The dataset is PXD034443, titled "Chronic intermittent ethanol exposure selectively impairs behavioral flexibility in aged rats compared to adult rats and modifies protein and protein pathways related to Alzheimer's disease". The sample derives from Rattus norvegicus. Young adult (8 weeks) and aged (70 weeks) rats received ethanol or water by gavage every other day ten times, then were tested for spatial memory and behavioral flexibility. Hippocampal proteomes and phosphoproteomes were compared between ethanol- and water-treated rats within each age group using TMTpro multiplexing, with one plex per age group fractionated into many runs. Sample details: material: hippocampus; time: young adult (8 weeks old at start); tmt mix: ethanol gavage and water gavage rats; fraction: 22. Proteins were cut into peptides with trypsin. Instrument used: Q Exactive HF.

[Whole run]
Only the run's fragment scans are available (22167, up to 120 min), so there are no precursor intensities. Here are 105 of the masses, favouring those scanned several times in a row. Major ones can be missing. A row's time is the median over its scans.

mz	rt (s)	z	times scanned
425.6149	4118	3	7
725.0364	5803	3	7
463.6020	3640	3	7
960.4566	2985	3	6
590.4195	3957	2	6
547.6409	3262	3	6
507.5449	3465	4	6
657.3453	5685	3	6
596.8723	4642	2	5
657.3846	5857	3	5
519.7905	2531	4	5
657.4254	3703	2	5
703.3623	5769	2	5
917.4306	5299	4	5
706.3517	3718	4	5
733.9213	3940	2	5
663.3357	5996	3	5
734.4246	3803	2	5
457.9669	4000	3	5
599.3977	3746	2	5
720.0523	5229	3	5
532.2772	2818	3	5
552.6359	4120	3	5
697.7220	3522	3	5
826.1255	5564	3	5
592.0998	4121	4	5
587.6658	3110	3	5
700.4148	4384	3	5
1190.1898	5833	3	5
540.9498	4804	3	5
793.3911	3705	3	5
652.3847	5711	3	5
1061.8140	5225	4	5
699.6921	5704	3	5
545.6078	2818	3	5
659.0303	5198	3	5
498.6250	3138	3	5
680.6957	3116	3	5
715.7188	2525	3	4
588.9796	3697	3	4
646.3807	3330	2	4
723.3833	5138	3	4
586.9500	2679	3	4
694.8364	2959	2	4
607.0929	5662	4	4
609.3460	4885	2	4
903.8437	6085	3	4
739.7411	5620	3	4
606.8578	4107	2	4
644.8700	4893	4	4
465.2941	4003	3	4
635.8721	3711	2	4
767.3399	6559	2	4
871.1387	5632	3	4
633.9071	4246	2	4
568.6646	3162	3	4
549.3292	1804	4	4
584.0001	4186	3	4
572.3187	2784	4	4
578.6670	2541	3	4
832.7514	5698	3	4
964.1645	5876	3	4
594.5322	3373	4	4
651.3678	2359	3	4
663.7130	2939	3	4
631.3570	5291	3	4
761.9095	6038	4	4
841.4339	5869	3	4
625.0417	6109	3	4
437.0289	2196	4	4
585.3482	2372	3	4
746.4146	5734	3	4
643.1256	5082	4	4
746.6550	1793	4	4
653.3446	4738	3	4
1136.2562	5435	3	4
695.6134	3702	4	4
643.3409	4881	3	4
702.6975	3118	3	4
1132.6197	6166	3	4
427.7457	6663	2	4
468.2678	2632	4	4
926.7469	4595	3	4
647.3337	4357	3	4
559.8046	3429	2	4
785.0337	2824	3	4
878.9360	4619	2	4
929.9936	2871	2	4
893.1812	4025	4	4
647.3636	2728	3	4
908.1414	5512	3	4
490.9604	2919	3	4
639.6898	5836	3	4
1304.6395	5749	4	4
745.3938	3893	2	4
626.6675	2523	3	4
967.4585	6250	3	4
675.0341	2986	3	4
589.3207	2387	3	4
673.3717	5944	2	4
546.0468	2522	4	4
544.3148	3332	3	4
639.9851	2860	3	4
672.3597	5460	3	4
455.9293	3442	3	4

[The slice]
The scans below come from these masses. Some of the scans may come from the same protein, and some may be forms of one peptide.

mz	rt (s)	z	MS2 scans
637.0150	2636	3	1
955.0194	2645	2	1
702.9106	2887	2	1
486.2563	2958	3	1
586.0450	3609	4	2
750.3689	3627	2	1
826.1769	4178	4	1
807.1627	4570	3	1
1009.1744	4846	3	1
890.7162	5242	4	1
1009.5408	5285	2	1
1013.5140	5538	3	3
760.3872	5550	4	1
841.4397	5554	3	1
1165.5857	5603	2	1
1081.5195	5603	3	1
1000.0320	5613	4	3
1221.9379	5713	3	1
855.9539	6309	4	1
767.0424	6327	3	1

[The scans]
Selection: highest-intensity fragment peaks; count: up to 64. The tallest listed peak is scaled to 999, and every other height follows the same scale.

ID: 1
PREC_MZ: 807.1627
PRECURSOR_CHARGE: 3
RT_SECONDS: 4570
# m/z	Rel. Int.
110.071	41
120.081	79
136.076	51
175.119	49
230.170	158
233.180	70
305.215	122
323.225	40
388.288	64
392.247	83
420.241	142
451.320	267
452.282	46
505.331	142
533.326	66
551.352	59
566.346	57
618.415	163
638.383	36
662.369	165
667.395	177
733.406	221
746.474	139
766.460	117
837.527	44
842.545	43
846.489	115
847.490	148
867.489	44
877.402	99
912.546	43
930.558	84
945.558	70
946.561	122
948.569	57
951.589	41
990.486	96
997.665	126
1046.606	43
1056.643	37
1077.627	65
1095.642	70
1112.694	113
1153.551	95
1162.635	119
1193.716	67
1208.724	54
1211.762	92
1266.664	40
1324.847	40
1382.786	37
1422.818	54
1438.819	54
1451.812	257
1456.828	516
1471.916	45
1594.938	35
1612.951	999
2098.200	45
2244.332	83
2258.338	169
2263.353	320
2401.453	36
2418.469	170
Likeliest peptide: (tmtpro)-SLLQTTFLVDNK(tmtpro)K(tmtpro), 99%
From: N-alpha-acetyltransferase 35, NatC auxiliary subunit (Naa35, Q6DKG0)
Fragment annotation: y1 451.320 | b3 618.415 | b2 505.331 | b4 746.474 | y3 997.665 | intact tag 305.215 | y4 1112.694 | y5 1211.762 | b6-18 930.558 | b1 392.247 | Imm-F 120.081 | b7 1095.642 | b7-18 1077.627 | b6 948.569 | b10 1422.818 | b8 1208.724 | y7 1471.916 | y6 1324.847

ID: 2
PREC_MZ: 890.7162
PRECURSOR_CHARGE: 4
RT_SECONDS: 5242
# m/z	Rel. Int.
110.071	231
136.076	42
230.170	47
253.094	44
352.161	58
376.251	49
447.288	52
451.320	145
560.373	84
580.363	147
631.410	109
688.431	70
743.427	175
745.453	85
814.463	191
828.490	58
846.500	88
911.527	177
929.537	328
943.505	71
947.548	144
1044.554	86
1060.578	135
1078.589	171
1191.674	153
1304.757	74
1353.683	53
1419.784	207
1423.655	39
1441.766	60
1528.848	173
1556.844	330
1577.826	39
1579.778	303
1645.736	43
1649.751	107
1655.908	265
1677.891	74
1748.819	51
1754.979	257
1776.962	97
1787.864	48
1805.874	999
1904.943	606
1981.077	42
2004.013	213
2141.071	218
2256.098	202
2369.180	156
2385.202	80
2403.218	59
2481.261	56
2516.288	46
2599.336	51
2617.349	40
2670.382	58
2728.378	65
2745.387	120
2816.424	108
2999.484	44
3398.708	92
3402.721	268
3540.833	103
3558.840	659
Likeliest peptide: (tmtpro)-AALAGGTTMIIDHVVPEPESSLTEAYEK(tmtpro) + a sodium ion in place of a proton (+21.982 Da) (site open), 90%
From: Dihydropyrimidinase-related protein 3 (Dpysl3, Q62952)
Fragment annotation: y13 1805.874 | y14 1904.943 | b13 1556.844 | b8-18 929.537 | y11 1579.778 | b14 1655.908 | b15 1754.979 | Imm-H 110.071 | y16 2141.071 | y15 2004.013 | b12 1419.784 | y17 2256.098 | y4 814.463 | y3 743.427 | a13 1528.848 | b9 1078.589 | y18 2369.180 | b10 1191.674 | y2 580.363 | y1 451.320 | b8 947.548 | b9-18 1060.578 | b4 631.410 | b7 846.500 | y6 1044.554 | b6 745.453 | b3 560.373 | b21-18 2385.202 | b11 1304.757 | y5 943.505 | b5 688.431 | b24-18 2728.378 | b21 2403.218 | DHV internal 352.161 | b7-18 828.490 | b2 447.288 | b23-18 2599.336 | b1 376.251 | y13-18 1787.864 | b22 2516.288 | DH internal 253.094 | Imm-Y 136.076 | b17 1981.077 | b23 2617.349

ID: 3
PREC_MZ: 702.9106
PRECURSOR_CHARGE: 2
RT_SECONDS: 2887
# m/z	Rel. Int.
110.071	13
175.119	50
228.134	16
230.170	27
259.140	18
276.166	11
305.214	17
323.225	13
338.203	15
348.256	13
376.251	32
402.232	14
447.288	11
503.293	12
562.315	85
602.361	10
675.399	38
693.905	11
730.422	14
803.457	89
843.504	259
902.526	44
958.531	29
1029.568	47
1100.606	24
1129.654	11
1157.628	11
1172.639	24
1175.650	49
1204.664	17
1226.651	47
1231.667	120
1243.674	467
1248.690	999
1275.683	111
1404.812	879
Likeliest peptide: (tmtpro)-AADLQVQVTR, 99%
From: Branched-chain-amino-acid aminotransferase, mitochondrial (Bcat2, O35854)
Fragment annotation: parent 1404.812 | y7 843.504 | b5 803.457 | b3 562.315 | y1 175.119 | y9 1029.568 | b6 902.526 | b4 675.399 | b1 376.251 | y8 958.531 | y2-17 259.140 | intact tag 305.214 | y6 730.422 | a1 348.256 | y4 503.293 | y2 276.166 | b2 447.288 | b8 1129.654 | parent-18(2+) 693.905 | y5 602.361

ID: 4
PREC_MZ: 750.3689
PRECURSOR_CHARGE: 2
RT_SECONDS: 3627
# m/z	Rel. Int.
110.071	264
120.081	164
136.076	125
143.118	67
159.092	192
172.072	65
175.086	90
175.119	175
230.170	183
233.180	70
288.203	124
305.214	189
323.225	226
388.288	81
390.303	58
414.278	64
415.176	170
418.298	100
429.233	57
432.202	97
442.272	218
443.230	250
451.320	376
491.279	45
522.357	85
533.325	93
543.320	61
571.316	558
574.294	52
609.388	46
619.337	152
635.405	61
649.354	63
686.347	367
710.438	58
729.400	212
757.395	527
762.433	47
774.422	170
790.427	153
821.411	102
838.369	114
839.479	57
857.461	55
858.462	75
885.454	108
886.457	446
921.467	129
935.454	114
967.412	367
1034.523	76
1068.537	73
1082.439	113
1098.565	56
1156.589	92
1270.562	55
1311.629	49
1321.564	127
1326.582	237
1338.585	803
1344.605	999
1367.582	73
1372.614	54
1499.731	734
Likeliest peptide: (tmtpro)-IDEQMFPC(cam)R, 99%
From: Muskelin (Mkln1, Q99PV3)
Fragment annotation: parent 1499.731 | y7 967.412 | intact tag 305.214 | y1 175.119 | y3-17 415.176 | Imm-F 120.081 | b4 790.427 | b5 921.467 | y6 838.369 | y8 1082.439 | b1 418.298 | y3 432.202 | b2 533.325 | b6 1068.537 | a1 390.303 | a4 762.433

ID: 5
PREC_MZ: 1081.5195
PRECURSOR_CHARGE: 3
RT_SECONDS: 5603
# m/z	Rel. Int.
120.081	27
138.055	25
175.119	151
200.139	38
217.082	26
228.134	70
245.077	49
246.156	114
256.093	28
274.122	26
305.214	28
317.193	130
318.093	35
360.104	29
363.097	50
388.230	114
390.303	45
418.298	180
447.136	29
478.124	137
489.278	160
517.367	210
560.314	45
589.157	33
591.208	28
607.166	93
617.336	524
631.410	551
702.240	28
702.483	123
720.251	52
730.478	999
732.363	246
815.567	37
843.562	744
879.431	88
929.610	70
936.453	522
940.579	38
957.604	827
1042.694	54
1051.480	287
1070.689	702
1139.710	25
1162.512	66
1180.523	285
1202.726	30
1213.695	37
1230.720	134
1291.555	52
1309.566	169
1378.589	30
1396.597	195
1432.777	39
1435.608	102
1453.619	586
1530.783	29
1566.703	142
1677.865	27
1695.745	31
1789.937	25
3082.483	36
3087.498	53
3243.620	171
Likeliest peptide: (tmtpro)-LVNVLNIC(cam)SDDELGSEEDGFDGATAAAR, 99%
From: Protein phosphatase 3 catalytic subunit alpha (Ppp3ca, P63329)
Fragment annotation: b4 730.478 | b6 957.604 | b5 843.562 | b7 1070.689 | y15 1453.619 | b3 631.410 | y7 617.336 | y10 936.453 | y11 1051.480 | y12 1180.523 | y8 732.363 | b2 517.367 | y14 1396.597 | b1 418.298 | y13 1309.566 | y5 489.278 | y1 175.119 | y16 1566.703 | C(cam)SDD internal 478.124 | b8 1230.720 | y3 317.193 | a4 702.483 | y4 388.230 | y2 246.156 | y15-18 1435.608 | y9 879.431 | LN internal 228.134 | a6 929.610 | y12-18 1162.512 | a7 1042.694 | y13-18 1291.555 | C(cam)SD internal 363.097 | DE internal 245.077 | a1 390.303 | y6 560.314 | b10 1432.777 | LN-28 internal 200.139 | b6-17 940.579 | b8-17 1213.695 | a5 815.567 | SDD internal 318.093 | y17 1695.745 | a8 1202.726 | y14-18 1378.589 | b11-17 1530.783 | DDE internal 360.104 | SDDE internal 447.136 | intact tag 305.214 | Imm-F 120.081 | IC(cam) internal 274.122 | SE internal 217.082 | b13 1789.937

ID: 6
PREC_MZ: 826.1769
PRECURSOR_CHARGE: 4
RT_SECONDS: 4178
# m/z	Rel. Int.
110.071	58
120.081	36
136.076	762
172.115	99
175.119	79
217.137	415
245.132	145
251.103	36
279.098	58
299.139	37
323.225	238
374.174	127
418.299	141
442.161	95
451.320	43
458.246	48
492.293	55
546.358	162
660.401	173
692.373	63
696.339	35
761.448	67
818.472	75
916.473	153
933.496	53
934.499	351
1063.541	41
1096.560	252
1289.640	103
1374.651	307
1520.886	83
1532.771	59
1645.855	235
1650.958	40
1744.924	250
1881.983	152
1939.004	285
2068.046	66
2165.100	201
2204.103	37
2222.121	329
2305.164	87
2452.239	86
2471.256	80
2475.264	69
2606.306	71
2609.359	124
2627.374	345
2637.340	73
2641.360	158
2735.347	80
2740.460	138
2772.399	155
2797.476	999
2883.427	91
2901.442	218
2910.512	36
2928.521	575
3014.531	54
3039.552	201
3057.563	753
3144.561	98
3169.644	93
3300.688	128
Likeliest peptide: (tmtpro)-MLEMGITGPEGHVLSRPEELEAEAVFR, 98%
From: Dihydropyrimidinase-related protein 3 (Dpysl3, Q62952)
Fragment annotation: y8 934.499 | y20 2222.121 | y17 1939.004 | y15 1744.924 | y14 1645.855 | y19 2165.100 | y16 1881.983 | LEM internal 374.174 | y11 1289.640 | y21-18 2305.164 | y25-18 2735.347 | y1 175.119 | y24-18 2606.306 | y23-18 2475.264 | y18 2068.046 | y6 692.373 | y13 1532.771 | Imm-H 110.071 | y4 492.293 | y9 1063.541 | y20-18 2204.103 | Imm-F 120.081

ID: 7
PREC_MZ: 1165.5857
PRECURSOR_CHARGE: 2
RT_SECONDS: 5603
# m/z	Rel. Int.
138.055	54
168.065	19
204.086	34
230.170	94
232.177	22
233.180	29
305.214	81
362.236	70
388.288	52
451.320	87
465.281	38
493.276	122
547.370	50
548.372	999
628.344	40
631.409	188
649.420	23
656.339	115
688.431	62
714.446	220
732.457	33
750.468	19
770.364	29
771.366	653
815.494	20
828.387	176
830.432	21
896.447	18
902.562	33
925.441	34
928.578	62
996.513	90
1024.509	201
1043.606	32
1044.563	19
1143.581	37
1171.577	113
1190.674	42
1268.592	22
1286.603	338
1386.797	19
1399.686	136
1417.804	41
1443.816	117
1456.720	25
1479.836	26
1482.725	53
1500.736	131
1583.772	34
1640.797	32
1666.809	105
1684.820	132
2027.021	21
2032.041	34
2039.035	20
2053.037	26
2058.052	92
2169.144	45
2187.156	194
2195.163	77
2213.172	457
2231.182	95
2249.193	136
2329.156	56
Likeliest peptide: (tmtpro)-GMYDGPVFDLTTT(ph)PK(tmtpro), 75%; else (tmtpro)-GMYDGPVFDLTT(ph)TPK(tmtpro), 20%; else (tmtpro)-GMYDGPVFDLT(ph)TTPK(tmtpro), 5%
The site of the modification is ambiguous.
From: Dihydropyrimidinase-related protein 3 (Dpysl3, Q62952)
Fragment annotation under the best match: y2 548.372 | b4 771.366 | b9 1286.603 | b7 1024.509 | y3-98 631.409 | b5 828.387 | b10 1399.686 | b13-98 1684.820 | b11 1500.736 | b2 493.276 | b3 656.339 | b8 1171.577 | a7 996.513 | y1 451.320 | intact tag 305.214 | b1 362.236 | b11-18 1482.725 | a3 628.344 | a2 465.281 | a8 1143.581 | b12-18 1583.772 | b6 925.441 | y4-98 732.457 | b9-18 1268.592 | y4 830.432 | y6 1044.563

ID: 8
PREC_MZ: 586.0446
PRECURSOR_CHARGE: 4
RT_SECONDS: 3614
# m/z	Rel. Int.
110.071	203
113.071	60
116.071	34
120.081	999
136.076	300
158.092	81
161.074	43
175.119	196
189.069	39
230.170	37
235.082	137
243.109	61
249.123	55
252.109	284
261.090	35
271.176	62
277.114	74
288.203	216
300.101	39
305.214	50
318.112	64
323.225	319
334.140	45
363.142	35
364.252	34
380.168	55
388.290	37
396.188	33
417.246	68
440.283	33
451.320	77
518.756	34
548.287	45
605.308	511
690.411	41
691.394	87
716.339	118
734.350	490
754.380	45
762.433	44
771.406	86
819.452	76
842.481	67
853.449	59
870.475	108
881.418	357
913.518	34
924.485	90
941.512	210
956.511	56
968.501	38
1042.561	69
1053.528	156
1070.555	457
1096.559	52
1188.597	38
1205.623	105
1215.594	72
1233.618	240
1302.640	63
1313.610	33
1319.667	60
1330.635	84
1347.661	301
Likeliest peptide: (tmtpro)-NHQSVAEYNIFEGMELR, 99%
From: Dihydropyrimidinase-related protein 3 (Dpysl3, Q62952)
Fragment annotation: Imm-F 120.081 | y5 605.308 | y6 734.350 | b7 1070.555 | y7 881.418 | b9 1347.661 | Imm-Y 136.076 | b8 1233.618 | y2 288.203 | b6 941.512 | Imm-H 110.071 | y1 175.119 | b7-17 1053.528 | y6-18 716.339 | b5 870.475 | a8 1205.623 | b6-17 924.485 | b4 771.406 | b9-17 1330.635 | y1-17 158.092 | a7 1042.561 | y3 417.246 | a5 842.481 | EGM internal 318.112 | y2-17 271.176 | a9 1319.667 | b5-17 853.449 | intact tag 305.214 | b4-17 754.380 | y4 548.287 | FEG internal 334.140 | GM-28 internal 161.074 | EGM-18 internal 300.101 | GM internal 189.069 | ME internal 261.090 | a6 913.518

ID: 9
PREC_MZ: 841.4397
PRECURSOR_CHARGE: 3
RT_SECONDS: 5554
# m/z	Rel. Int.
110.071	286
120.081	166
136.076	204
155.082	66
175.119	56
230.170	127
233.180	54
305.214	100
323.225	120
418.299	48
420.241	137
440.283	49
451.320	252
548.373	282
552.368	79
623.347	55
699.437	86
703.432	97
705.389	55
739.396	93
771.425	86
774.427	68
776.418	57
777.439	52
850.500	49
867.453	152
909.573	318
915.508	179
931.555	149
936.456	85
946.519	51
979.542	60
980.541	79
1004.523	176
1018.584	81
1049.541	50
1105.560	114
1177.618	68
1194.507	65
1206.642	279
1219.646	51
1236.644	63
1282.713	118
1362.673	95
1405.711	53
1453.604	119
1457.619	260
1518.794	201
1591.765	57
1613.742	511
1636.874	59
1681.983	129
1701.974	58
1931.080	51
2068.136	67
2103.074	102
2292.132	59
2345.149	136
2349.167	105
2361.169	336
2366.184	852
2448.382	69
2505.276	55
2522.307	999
Likeliest peptide: (tmtpro)-DINEIDINMNDPLFTK(tmtpro) and a sodium ion in place of a proton (+21.982 Da), position not fixed by the fragments, 90%
From: Neuroendocrine convertase 2 (Pcsk2, P28841)
Fragment annotation: parent 2522.307 | b11 1613.742 | y5 909.573 | y1 451.320 | y10 1518.794 | b6 1004.523 | Imm-F 120.081 | b1 420.241 | y15 2103.074 | intact tag 305.214 | y3 699.437 | y2 552.368 | b4 776.418 | y9 1405.711

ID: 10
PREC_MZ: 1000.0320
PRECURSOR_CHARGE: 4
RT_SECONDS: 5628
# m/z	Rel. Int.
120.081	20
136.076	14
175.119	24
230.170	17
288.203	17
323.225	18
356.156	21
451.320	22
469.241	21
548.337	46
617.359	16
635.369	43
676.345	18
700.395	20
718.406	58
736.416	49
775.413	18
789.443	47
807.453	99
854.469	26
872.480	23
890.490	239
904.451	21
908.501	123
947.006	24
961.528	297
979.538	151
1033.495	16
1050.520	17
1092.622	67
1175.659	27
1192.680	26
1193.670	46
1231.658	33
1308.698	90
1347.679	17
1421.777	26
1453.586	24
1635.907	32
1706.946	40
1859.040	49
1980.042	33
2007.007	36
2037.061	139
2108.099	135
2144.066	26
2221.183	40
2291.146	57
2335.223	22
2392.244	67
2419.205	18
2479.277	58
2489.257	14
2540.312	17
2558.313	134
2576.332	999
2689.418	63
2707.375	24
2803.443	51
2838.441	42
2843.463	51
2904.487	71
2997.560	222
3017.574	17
Likeliest peptide: (tmtpro)-SGVSTATAITDIPSGNLAGSGEAGK(tmtpro)LEEVMQELR, 99%
From: Coronin (Coro1b, G3V940)
Fragment annotation: y22 2576.332 | b8-18 961.528 | b7-18 890.490 | b8 979.538 | y16 2037.061 | y17 2108.099 | y22-18 2558.313 | b7 908.501 | b6 807.453 | b11 1308.698 | b9 1092.622 | y20 2392.244 | y23 2689.418 | y21 2479.277 | b5-18 718.406 | b5 736.416 | b6-18 789.443 | b10 1193.670 | b3 548.337 | b4 635.369 | y12 1706.946 | y18 2221.183 | y15 1980.042 | y11 1635.907 | b10-18 1175.659 | b12 1421.777 | y1 175.119 | y14(2+) 947.006 | y19 2335.223 | PSGN internal 356.156 | PSGNL internal 469.241 | y7 904.451 | y6 775.413 | y5 676.345 | y2 288.203 | b4-18 617.359 | y8 1033.495

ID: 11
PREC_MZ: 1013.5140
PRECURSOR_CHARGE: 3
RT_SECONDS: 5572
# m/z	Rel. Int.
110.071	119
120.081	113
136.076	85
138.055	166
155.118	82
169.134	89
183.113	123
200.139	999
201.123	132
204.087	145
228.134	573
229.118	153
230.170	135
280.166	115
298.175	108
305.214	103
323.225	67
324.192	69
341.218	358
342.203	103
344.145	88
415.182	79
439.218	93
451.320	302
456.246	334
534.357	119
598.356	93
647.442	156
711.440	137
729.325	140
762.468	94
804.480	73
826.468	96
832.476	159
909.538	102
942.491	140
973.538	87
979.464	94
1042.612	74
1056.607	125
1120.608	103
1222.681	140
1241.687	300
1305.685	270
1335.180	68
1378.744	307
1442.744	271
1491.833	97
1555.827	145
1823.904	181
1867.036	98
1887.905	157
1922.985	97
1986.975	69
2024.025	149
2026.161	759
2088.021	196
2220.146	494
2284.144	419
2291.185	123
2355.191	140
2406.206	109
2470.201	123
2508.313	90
Likeliest peptide: NLLDIDAPVTVC(cam)GDIHGQFFDLM(ox)K(tmtpro), 99%
From: Protein phosphatase 3 catalytic subunit alpha (Ppp3ca, P63329)
Fragment annotation: a2 200.139 | b2 228.134 | y17-64 2220.146 | y17 2284.144 | b3 341.218 | b4 456.246 | y9-64 1378.744 | y1 451.320 | y8-64 1241.687 | y9 1442.744 | y8 1305.685 | y15 2088.021 | y13-64 1823.904 | y13 1887.905 | y3-64 647.442 | LD internal 229.118 | y15-64 2024.025 | y10 1555.827 | y18 2355.191 | y3 711.440 | VT internal 201.123 | y6-64 1056.607 | y19 2470.201 | VT-18 internal 183.113 | y18-64 2291.185 | Imm-H 110.071 | y2-64 534.357 | PVT-18 internal 280.166 | Imm-F 120.081 | y19-64 2406.206 | PVT internal 298.175 | LLD internal 342.203 | y6 1120.608 | intact tag 305.214 | y5-64 909.538 | y10-64 1491.833 | y14-64 1922.985 | y4 826.468 | y4-64 762.468 | b4-17 439.218 | y2 598.356 | DID internal 344.145 | y5 973.538 | DIDA internal 415.182 | y14 1986.975 | b3-17 324.192

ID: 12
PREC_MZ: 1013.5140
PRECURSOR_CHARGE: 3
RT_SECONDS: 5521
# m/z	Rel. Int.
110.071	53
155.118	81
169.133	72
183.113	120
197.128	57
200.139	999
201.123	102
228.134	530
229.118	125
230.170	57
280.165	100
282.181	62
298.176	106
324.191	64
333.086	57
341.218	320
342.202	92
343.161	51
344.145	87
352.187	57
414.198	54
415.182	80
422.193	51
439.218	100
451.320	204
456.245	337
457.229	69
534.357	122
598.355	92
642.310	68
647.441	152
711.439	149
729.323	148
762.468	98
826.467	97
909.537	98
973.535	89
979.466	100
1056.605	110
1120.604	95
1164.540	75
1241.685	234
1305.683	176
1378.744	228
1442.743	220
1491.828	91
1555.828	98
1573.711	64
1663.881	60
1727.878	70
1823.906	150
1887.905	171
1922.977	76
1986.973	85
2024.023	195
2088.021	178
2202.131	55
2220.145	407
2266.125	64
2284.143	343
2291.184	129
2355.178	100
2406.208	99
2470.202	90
Same precursor as scan 11. The peaks in common include scan 11's y9, y10, y13, y14, y15, y17, y18 and y19.
Likeliest peptide: NLLDIDAPVTVC(cam)GDIHGQFFDLM(ox)K(tmtpro), 99%
From: Protein phosphatase 3 catalytic subunit alpha (Ppp3ca, P63329)
Fragment annotation: a2 200.139 | b2 228.134 | y17-64 2220.145 | y17 2284.143 | b4 456.245 | b3 341.218 | y8-64 1241.685 | y9-64 1378.744 | y9 1442.743 | y1 451.320 | y15-64 2024.023 | y15 2088.021 | y8 1305.683 | y13 1887.905 | y3-64 647.441 | y13-64 1823.906 | y3 711.439 | y18-64 2291.184 | LD internal 229.118 | y2-64 534.357 | VT-18 internal 183.113 | y6-64 1056.605 | PVT internal 298.176 | VT internal 201.123 | y18 2355.178 | b4-17 439.218 | PVT-18 internal 280.165 | y19-64 2406.208 | y10 1555.828 | y4-64 762.468 | y5-64 909.537 | y4 826.467 | y6 1120.604 | LLD internal 342.202 | y2 598.355 | y10-64 1491.828 | y19 2470.202 | y5 973.535 | DID internal 344.145 | y14 1986.973 | DIDA internal 415.182 | y14-64 1922.977 | PV-28 internal 169.133 | y12 1727.878 | LDID internal 457.229 | b3-17 324.191 | y17-18 2266.125 | y12-64 1663.881 | PV internal 197.128 | C(cam)GD internal 333.086 | Imm-H 110.071

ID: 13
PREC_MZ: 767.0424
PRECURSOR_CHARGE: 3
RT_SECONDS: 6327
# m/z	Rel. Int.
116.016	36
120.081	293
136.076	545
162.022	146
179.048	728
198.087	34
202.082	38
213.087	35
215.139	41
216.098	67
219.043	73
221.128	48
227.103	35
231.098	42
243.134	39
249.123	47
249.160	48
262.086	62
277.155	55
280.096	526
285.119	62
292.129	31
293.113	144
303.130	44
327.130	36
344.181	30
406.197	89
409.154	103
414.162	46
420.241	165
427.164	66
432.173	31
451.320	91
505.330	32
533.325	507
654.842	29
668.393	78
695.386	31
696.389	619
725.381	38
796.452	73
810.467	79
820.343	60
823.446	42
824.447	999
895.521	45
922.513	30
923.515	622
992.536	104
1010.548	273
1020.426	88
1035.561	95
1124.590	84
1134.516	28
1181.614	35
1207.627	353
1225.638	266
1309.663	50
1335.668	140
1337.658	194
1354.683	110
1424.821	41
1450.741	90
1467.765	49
Likeliest peptide: (tmtpro)-DLYQVSNTELYEIFTC(cam), 99%
From: Dihydropyrimidinase-related protein 3 (Dpysl3, Q62952)
Fragment annotation: b4 824.447 | y1 179.048 | b5 923.515 | b3 696.389 | Imm-Y 136.076 | y2 280.096 | b2 533.325 | b8-18 1207.627 | Imm-F 120.081 | b6 1010.548 | b8 1225.638 | b9-17 1337.658 | b1 420.241 | YE internal 293.113 | b9 1354.683 | b6-18 992.536 | y3-18 409.154 | b10-17 1450.741 | ELY internal 406.197 | b7 1124.590 | a3 668.393 | a4 796.452 | NT internal 216.098 | y3 427.164 | SNT-18 internal 285.119 | y2-18 262.086 | LY internal 277.155 | b10 1467.765 | FT-28 internal 221.128 | LY-28 internal 249.160 | FT internal 249.123 | a5 895.521 | SNT internal 303.130 | TE internal 231.098 | EL-28 internal 215.139 | EL internal 243.134 | SN internal 202.082 | TE-18 internal 213.087 | NT-18 internal 198.087 | a2 505.330 | YQ internal 292.129 | SNTE internal 432.173 | TEL internal 344.181

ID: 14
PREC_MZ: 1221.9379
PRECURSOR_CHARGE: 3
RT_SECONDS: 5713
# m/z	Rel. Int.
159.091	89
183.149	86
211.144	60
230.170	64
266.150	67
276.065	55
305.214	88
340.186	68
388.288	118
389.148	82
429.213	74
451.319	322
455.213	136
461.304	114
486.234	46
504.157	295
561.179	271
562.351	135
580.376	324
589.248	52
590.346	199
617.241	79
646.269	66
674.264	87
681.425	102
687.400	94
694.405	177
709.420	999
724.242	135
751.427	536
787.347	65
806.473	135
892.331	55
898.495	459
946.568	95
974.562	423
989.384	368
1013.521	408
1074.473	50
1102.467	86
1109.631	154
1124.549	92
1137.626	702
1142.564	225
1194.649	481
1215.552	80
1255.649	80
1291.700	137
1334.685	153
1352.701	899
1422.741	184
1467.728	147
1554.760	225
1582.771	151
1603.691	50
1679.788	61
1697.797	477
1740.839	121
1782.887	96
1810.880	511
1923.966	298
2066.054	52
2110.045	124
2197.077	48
Likeliest peptide: FK(tmtpro)EPPAYGPMC(cam)DILWSDPLEDFGNEK(tmtpro), 98%
From: Protein phosphatase 3 catalytic subunit alpha (Ppp3ca, P63329)
Fragment annotation: b3 709.420 | y9 1352.701 | b7 1137.626 | y4 751.427 | b13 1810.880 | b8 1194.649 | b12 1697.797 | y5 898.495 | b6 974.562 | y6 1013.521 | b2 580.376 | y1 451.319 | b14 1923.966 | PMC(cam)D internal 504.157 | y7 1142.564 | y11 1554.760 | b10 1422.741 | y3 694.405 | a7 1109.631 | y9-18 1334.685 | b11 1582.771 | y10 1467.728 | b9 1291.700 | DPLE internal 455.213 | y2-18 562.351 | b4 806.473 | b15 2110.045 | y12 1740.839 | a3 681.425 | a13 1782.887 | a6 946.568 | y7-18 1124.549 | Imm-W 159.091 | intact tag 305.214 | PL-28 internal 183.149 | C(cam)DI internal 389.148 | y8 1255.649 | PMC(cam)DI internal 617.241 | PPAY internal 429.213 | PLE internal 340.186 | PPA internal 266.150 | b12-18 1679.788 | PL internal 211.144 | C(cam)D internal 276.065 | b16 2197.077 | PPAYG internal 486.234

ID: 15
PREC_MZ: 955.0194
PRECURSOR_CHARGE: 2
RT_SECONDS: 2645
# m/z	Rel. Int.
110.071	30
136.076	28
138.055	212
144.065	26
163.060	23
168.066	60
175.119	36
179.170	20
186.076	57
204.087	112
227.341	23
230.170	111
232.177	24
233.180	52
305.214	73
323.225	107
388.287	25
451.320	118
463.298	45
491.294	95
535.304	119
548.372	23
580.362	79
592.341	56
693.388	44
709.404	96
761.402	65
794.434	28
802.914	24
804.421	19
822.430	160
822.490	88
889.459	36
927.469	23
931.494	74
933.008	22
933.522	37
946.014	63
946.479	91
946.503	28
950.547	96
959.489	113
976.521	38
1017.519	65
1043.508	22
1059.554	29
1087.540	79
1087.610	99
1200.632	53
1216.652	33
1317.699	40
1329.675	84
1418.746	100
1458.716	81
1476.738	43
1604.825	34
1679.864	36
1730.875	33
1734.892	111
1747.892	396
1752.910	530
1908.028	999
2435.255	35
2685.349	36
Likeliest peptide: (tmtpro)-WTTEHQLEEK(tmtpro), 99%
From: Coronin (Coro2a, A0A0G2QC56)
Fragment annotation: b4 822.430 | y6-18(2+) 535.304 | y1 451.320 | b5 959.489 | y9 1418.746 | y6 1087.610 | y5 950.547 | y3 709.404 | b1 491.294 | y4 822.490 | b8 1329.675 | b9 1458.716 | y2 580.362 | b6 1087.540 | a5 931.494 | intact tag 305.214 | parent-18(2+) 946.014 | b2 592.341 | b7 1200.632 | a1 463.298 | b3 693.388 | y8 1317.699 | y5-17 933.522 | y7 1216.652 | Imm-H 110.071 | a6 1059.554 | a4 794.434 | parent-17(2+) 946.503 | b4-18 804.421

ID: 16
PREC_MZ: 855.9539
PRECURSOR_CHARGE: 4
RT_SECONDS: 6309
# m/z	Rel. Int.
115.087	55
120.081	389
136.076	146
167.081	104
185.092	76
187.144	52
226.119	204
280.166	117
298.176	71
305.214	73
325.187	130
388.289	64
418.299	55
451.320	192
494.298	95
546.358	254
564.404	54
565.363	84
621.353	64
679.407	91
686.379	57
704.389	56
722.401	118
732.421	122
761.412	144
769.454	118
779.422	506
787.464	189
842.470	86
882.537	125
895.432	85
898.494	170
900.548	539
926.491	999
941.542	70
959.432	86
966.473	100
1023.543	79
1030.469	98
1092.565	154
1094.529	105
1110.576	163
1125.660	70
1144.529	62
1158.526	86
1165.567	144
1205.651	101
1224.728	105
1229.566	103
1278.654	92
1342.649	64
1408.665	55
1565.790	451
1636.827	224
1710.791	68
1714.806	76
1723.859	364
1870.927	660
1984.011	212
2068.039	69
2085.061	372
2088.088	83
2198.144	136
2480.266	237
Likeliest peptide: (tmtpro)-SQTTGFPSLITIFSAPNYLDVYNNK(tmtpro) with a sodium ion in place of a proton (+21.982 Da); the site is not settled, 90%
From: Protein phosphatase 3 catalytic subunit alpha (Ppp3ca, P63329) (or a close relative)
Fragment annotation: b6 926.491 | y13 1870.927 | b5 779.422 | y10 1565.790 | Imm-F 120.081 | y15 2085.061 | y12 1723.859 | b20 2480.266 | y11 1636.827 | y14 1984.011 | y1 451.320 | a6 898.494 | b8 1110.576 | b8-18 1092.565 | Imm-Y 136.076 | b5-18 761.412 | y16 2198.144 | b4 722.401 | PSL-18 internal 280.166 | PS-18 internal 167.081 | b9-18 1205.651 | y3 679.407 | y4 842.470 | y2 565.363 | b7 1023.543 | PS internal 185.092 | intact tag 305.214 | PSL internal 298.176 | y5 941.542 | y15-17 2068.039 | b3 621.353 | b4-18 704.389

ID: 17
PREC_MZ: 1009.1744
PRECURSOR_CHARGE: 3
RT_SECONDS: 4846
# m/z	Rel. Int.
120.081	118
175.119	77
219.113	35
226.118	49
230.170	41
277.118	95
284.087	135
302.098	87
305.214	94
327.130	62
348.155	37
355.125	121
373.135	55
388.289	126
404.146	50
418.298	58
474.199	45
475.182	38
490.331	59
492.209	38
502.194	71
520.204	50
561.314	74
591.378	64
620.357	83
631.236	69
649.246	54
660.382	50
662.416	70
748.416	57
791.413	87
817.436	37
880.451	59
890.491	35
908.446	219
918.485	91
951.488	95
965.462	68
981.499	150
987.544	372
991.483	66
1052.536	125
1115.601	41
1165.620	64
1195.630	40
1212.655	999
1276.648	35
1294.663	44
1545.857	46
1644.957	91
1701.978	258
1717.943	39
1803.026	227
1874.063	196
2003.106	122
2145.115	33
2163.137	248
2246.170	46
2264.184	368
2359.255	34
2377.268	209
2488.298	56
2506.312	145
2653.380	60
Likeliest peptide: not identified

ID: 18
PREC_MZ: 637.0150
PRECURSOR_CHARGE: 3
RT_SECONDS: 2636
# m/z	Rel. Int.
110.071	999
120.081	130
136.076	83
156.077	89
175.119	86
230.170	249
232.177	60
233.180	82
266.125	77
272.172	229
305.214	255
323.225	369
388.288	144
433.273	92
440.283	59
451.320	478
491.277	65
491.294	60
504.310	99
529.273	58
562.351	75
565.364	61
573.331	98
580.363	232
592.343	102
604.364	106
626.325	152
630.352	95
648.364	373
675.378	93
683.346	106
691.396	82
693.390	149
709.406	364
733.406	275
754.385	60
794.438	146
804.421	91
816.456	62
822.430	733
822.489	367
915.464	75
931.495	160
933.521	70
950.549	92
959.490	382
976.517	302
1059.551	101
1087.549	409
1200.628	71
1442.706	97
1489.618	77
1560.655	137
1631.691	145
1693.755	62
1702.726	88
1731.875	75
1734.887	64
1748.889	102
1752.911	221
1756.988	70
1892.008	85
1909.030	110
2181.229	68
Same neutral mass as scan 15, at another charge and at about the same time. Shared peaks include scan 15's b5, b6, b7, y1, y2, y3, y4 and y5.
Likeliest peptide: (tmtpro)-WTTEHQLEEK(tmtpro), 99%
From: Coronin (Coro2a, A0A0G2QC56)
Fragment annotation: Imm-H 110.071 | b4 822.430 | y1 451.320 | b6 1087.549 | b5 959.490 | y4 822.489 | y3 709.406 | intact tag 305.214 | y2 580.363 | a5 931.495 | b3 693.390 | a4 794.438 | parent 1909.030 | b2 592.343 | a6 1059.551 | b3-18 675.378 | y5 950.549 | b4-18 804.421 | y3-18 691.396 | HQ internal 266.125 | y2-18 562.351 | b7 1200.628 | y5-17 933.521 | b1 491.294

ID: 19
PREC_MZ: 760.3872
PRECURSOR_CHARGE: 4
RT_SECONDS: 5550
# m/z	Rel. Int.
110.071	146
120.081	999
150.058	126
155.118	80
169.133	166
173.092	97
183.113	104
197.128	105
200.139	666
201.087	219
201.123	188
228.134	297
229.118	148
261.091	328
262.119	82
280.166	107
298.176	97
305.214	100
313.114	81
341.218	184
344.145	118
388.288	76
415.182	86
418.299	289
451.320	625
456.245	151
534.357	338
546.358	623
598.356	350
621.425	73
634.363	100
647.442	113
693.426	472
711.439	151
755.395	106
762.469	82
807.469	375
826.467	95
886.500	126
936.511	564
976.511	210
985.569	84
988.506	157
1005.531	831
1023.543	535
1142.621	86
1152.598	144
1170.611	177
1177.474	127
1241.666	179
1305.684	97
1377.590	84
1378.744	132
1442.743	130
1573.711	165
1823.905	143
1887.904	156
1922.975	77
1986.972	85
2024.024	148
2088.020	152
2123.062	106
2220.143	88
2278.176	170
Same neutral mass as scan 11, at another charge and at about the same time. Recurring here: that scan's y2, y3, y4, y8, y9, y13, y14 and y15.
Likeliest peptide: NLLDIDAPVTVC(cam)GDIHGQFFDLM(ox)K(tmtpro), 99%
From: Protein phosphatase 3 catalytic subunit alpha (Ppp3ca, P63329)
Fragment annotation: Imm-F 120.081 | a2 200.139 | y1 451.320 | y3-18 693.426 | y2 598.356 | y2-64 534.357 | b2 228.134 | b3 341.218 | y13 1887.904 | y15 2088.020 | b4 456.245 | y3 711.439 | y15-64 2024.024 | Imm-H 110.071 | y13-64 1823.905 | y9-64 1378.744 | y9 1442.743 | DID internal 344.145 | y3-64 647.442 | PVT-18 internal 280.166 | b7 755.395 | intact tag 305.214 | y8 1305.684 | PVT internal 298.176 | y4 826.467 | y17-64 2220.143 | DIDA internal 415.182 | y14 1986.972 | y4-64 762.469 | y14-64 1922.975

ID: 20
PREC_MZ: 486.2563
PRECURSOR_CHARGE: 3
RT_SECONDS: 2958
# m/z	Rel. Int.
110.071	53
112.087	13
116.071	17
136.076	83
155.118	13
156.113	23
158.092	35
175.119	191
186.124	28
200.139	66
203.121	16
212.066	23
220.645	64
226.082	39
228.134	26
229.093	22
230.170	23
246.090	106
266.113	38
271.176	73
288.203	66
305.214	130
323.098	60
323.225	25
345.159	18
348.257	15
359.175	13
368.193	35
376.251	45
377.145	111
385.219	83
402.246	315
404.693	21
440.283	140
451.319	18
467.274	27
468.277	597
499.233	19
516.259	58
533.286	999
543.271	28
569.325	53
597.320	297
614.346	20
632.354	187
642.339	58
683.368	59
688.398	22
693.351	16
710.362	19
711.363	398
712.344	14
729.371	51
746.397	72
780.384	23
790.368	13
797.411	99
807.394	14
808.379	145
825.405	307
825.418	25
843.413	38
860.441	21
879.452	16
Likeliest peptide: (tmtpro)-YENNVMNIR, 99%
From: Protein phosphatase 3 catalytic subunit alpha (Ppp3ca, P63329) (or a close relative)
Fragment annotation: y4 533.286 | b1 468.277 | b3 711.363 | y3 402.246 | b4 825.405 | b2 597.320 | y1 175.119 | y5 632.354 | b4-17 808.379 | a1 440.283 | intact tag 305.214 | MN internal 246.090 | a4 797.411 | Imm-Y 136.076 | y3-17 385.219 | y2-17 271.176 | y6 746.397 | NI-28 internal 200.139 | y2 288.203 | a3 683.368 | y4-17 516.259 | a2 569.325 | y6-17 729.371 | y7-17 843.413 | y1-17 158.092 | NI internal 228.134 | NN internal 229.093 | y7 860.441 | NVM internal 345.159 | b3-18 693.351 | b4-18 807.394 | MNI internal 359.175 | Imm-R-17 112.087

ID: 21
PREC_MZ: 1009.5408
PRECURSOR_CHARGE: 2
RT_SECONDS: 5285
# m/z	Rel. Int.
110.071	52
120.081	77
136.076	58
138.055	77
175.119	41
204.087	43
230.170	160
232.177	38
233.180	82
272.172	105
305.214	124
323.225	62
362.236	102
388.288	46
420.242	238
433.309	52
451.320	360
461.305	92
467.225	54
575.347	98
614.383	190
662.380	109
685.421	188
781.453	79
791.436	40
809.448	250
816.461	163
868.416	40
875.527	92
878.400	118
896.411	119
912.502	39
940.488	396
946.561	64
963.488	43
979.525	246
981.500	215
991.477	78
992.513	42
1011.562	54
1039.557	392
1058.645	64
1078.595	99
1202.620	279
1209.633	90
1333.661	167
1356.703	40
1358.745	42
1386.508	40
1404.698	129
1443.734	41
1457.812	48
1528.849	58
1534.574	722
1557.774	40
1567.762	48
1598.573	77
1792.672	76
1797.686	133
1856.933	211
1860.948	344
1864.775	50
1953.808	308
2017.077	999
Likeliest peptide: (tmtpro)-GVNSFMVYMAYK(tmtpro), 99%
From: Dihydropyrimidinase-related protein 3 (Dpysl3, Q62952)
Fragment annotation: b6 940.488 | b7 1039.557 | y1 451.320 | b8 1202.620 | b5 809.448 | y5 979.525 | y2 614.383 | y3 685.421 | b9 1333.661 | y4 816.461 | b10 1404.698 | intact tag 305.214 | b4 662.380 | b1 362.236 | y6 1078.595 | b3 575.347 | b2 461.305 | y7 1209.633 | a5 781.453 | Imm-F 120.081 | Imm-Y 136.076 | a7 1011.562 | a2 433.309 | b11 1567.762 | y9 1443.734 | b5-18 791.436 | y8 1356.703 | y10 1557.774

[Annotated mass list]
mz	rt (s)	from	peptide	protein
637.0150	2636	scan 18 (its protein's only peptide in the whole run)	(tmtpro)-WTTEHQLEEK(tmtpro)	Coro2a (rests on one peptide)
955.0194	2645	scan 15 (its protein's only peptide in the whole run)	(tmtpro)-WTTEHQLEEK(tmtpro)	Coro2a (rests on one peptide)
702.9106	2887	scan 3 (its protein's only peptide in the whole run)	(tmtpro)-AADLQVQVTR	Bcat2 (rests on one peptide)
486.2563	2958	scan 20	(tmtpro)-YENNVMNIR	Ppp3ca (or a close relative)
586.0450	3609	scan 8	(tmtpro)-NHQSVAEYNIFEGMELR	Dpysl3
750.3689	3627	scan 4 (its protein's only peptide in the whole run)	(tmtpro)-IDEQMFPC(cam)R	Mkln1 (rests on one peptide)
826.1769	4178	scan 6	(tmtpro)-MLEMGITGPEGHVLSRPEELEAEAVFR	Dpysl3
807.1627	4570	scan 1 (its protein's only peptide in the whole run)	(tmtpro)-SLLQTTFLVDNK(tmtpro)K(tmtpro)	Naa35 (rests on one peptide)
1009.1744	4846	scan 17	unassigned	-
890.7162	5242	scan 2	(tmtpro)-AALAGGTTMIIDHVVPEPESSLTEAYEK(tmtpro) plus a sodium ion in place of a proton (+21.982 Da), site not determined	Dpysl3
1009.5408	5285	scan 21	(tmtpro)-GVNSFMVYMAYK(tmtpro)	Dpysl3
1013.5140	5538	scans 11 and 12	NLLDIDAPVTVC(cam)GDIHGQFFDLM(ox)K(tmtpro)	Ppp3ca
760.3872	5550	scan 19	NLLDIDAPVTVC(cam)GDIHGQFFDLM(ox)K(tmtpro)	Ppp3ca
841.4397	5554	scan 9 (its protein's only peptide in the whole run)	(tmtpro)-DINEIDINMNDPLFTK(tmtpro) + a sodium ion in place of a proton (+21.982 Da) (site open)	Pcsk2 (rests on one peptide)
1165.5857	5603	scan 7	(tmtpro)-GMYDGPVFDLTTT(ph)PK(tmtpro) (site uncertain)	Dpysl3
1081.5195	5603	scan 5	(tmtpro)-LVNVLNIC(cam)SDDELGSEEDGFDGATAAAR	Ppp3ca
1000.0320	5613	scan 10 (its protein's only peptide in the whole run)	(tmtpro)-SGVSTATAITDIPSGNLAGSGEAGK(tmtpro)LEEVMQELR	Coro1b (rests on one peptide)
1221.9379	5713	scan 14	FK(tmtpro)EPPAYGPMC(cam)DILWSDPLEDFGNEK(tmtpro)	Ppp3ca
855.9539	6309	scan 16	(tmtpro)-SQTTGFPSLITIFSAPNYLDVYNNK(tmtpro) plus a sodium ion in place of a proton (+21.982 Da), site not determined	Ppp3ca (or a close relative)
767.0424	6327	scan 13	(tmtpro)-DLYQVSNTELYEIFTC(cam)	Dpysl3

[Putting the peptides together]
- Scans 2, 6, 7, 8, 13 and 21: 6 peptides of Dihydropyrimidinase-related protein 3 (Dpysl3, Q62952). These scans cover residues 95-122, 160-187, 212-238, 424-440 and 497-511 of its 570 residues.
- Scans 5, 11, 12, 14, 16, 19 and 20: 5 peptides of Protein phosphatase 3 catalytic subunit alpha (Ppp3ca, P63329). These scans cover residues 77-100, 218-243, 294-318, 324-332 and 365-392 of its 521 residues. 2 of the peptides could also come from a close relative.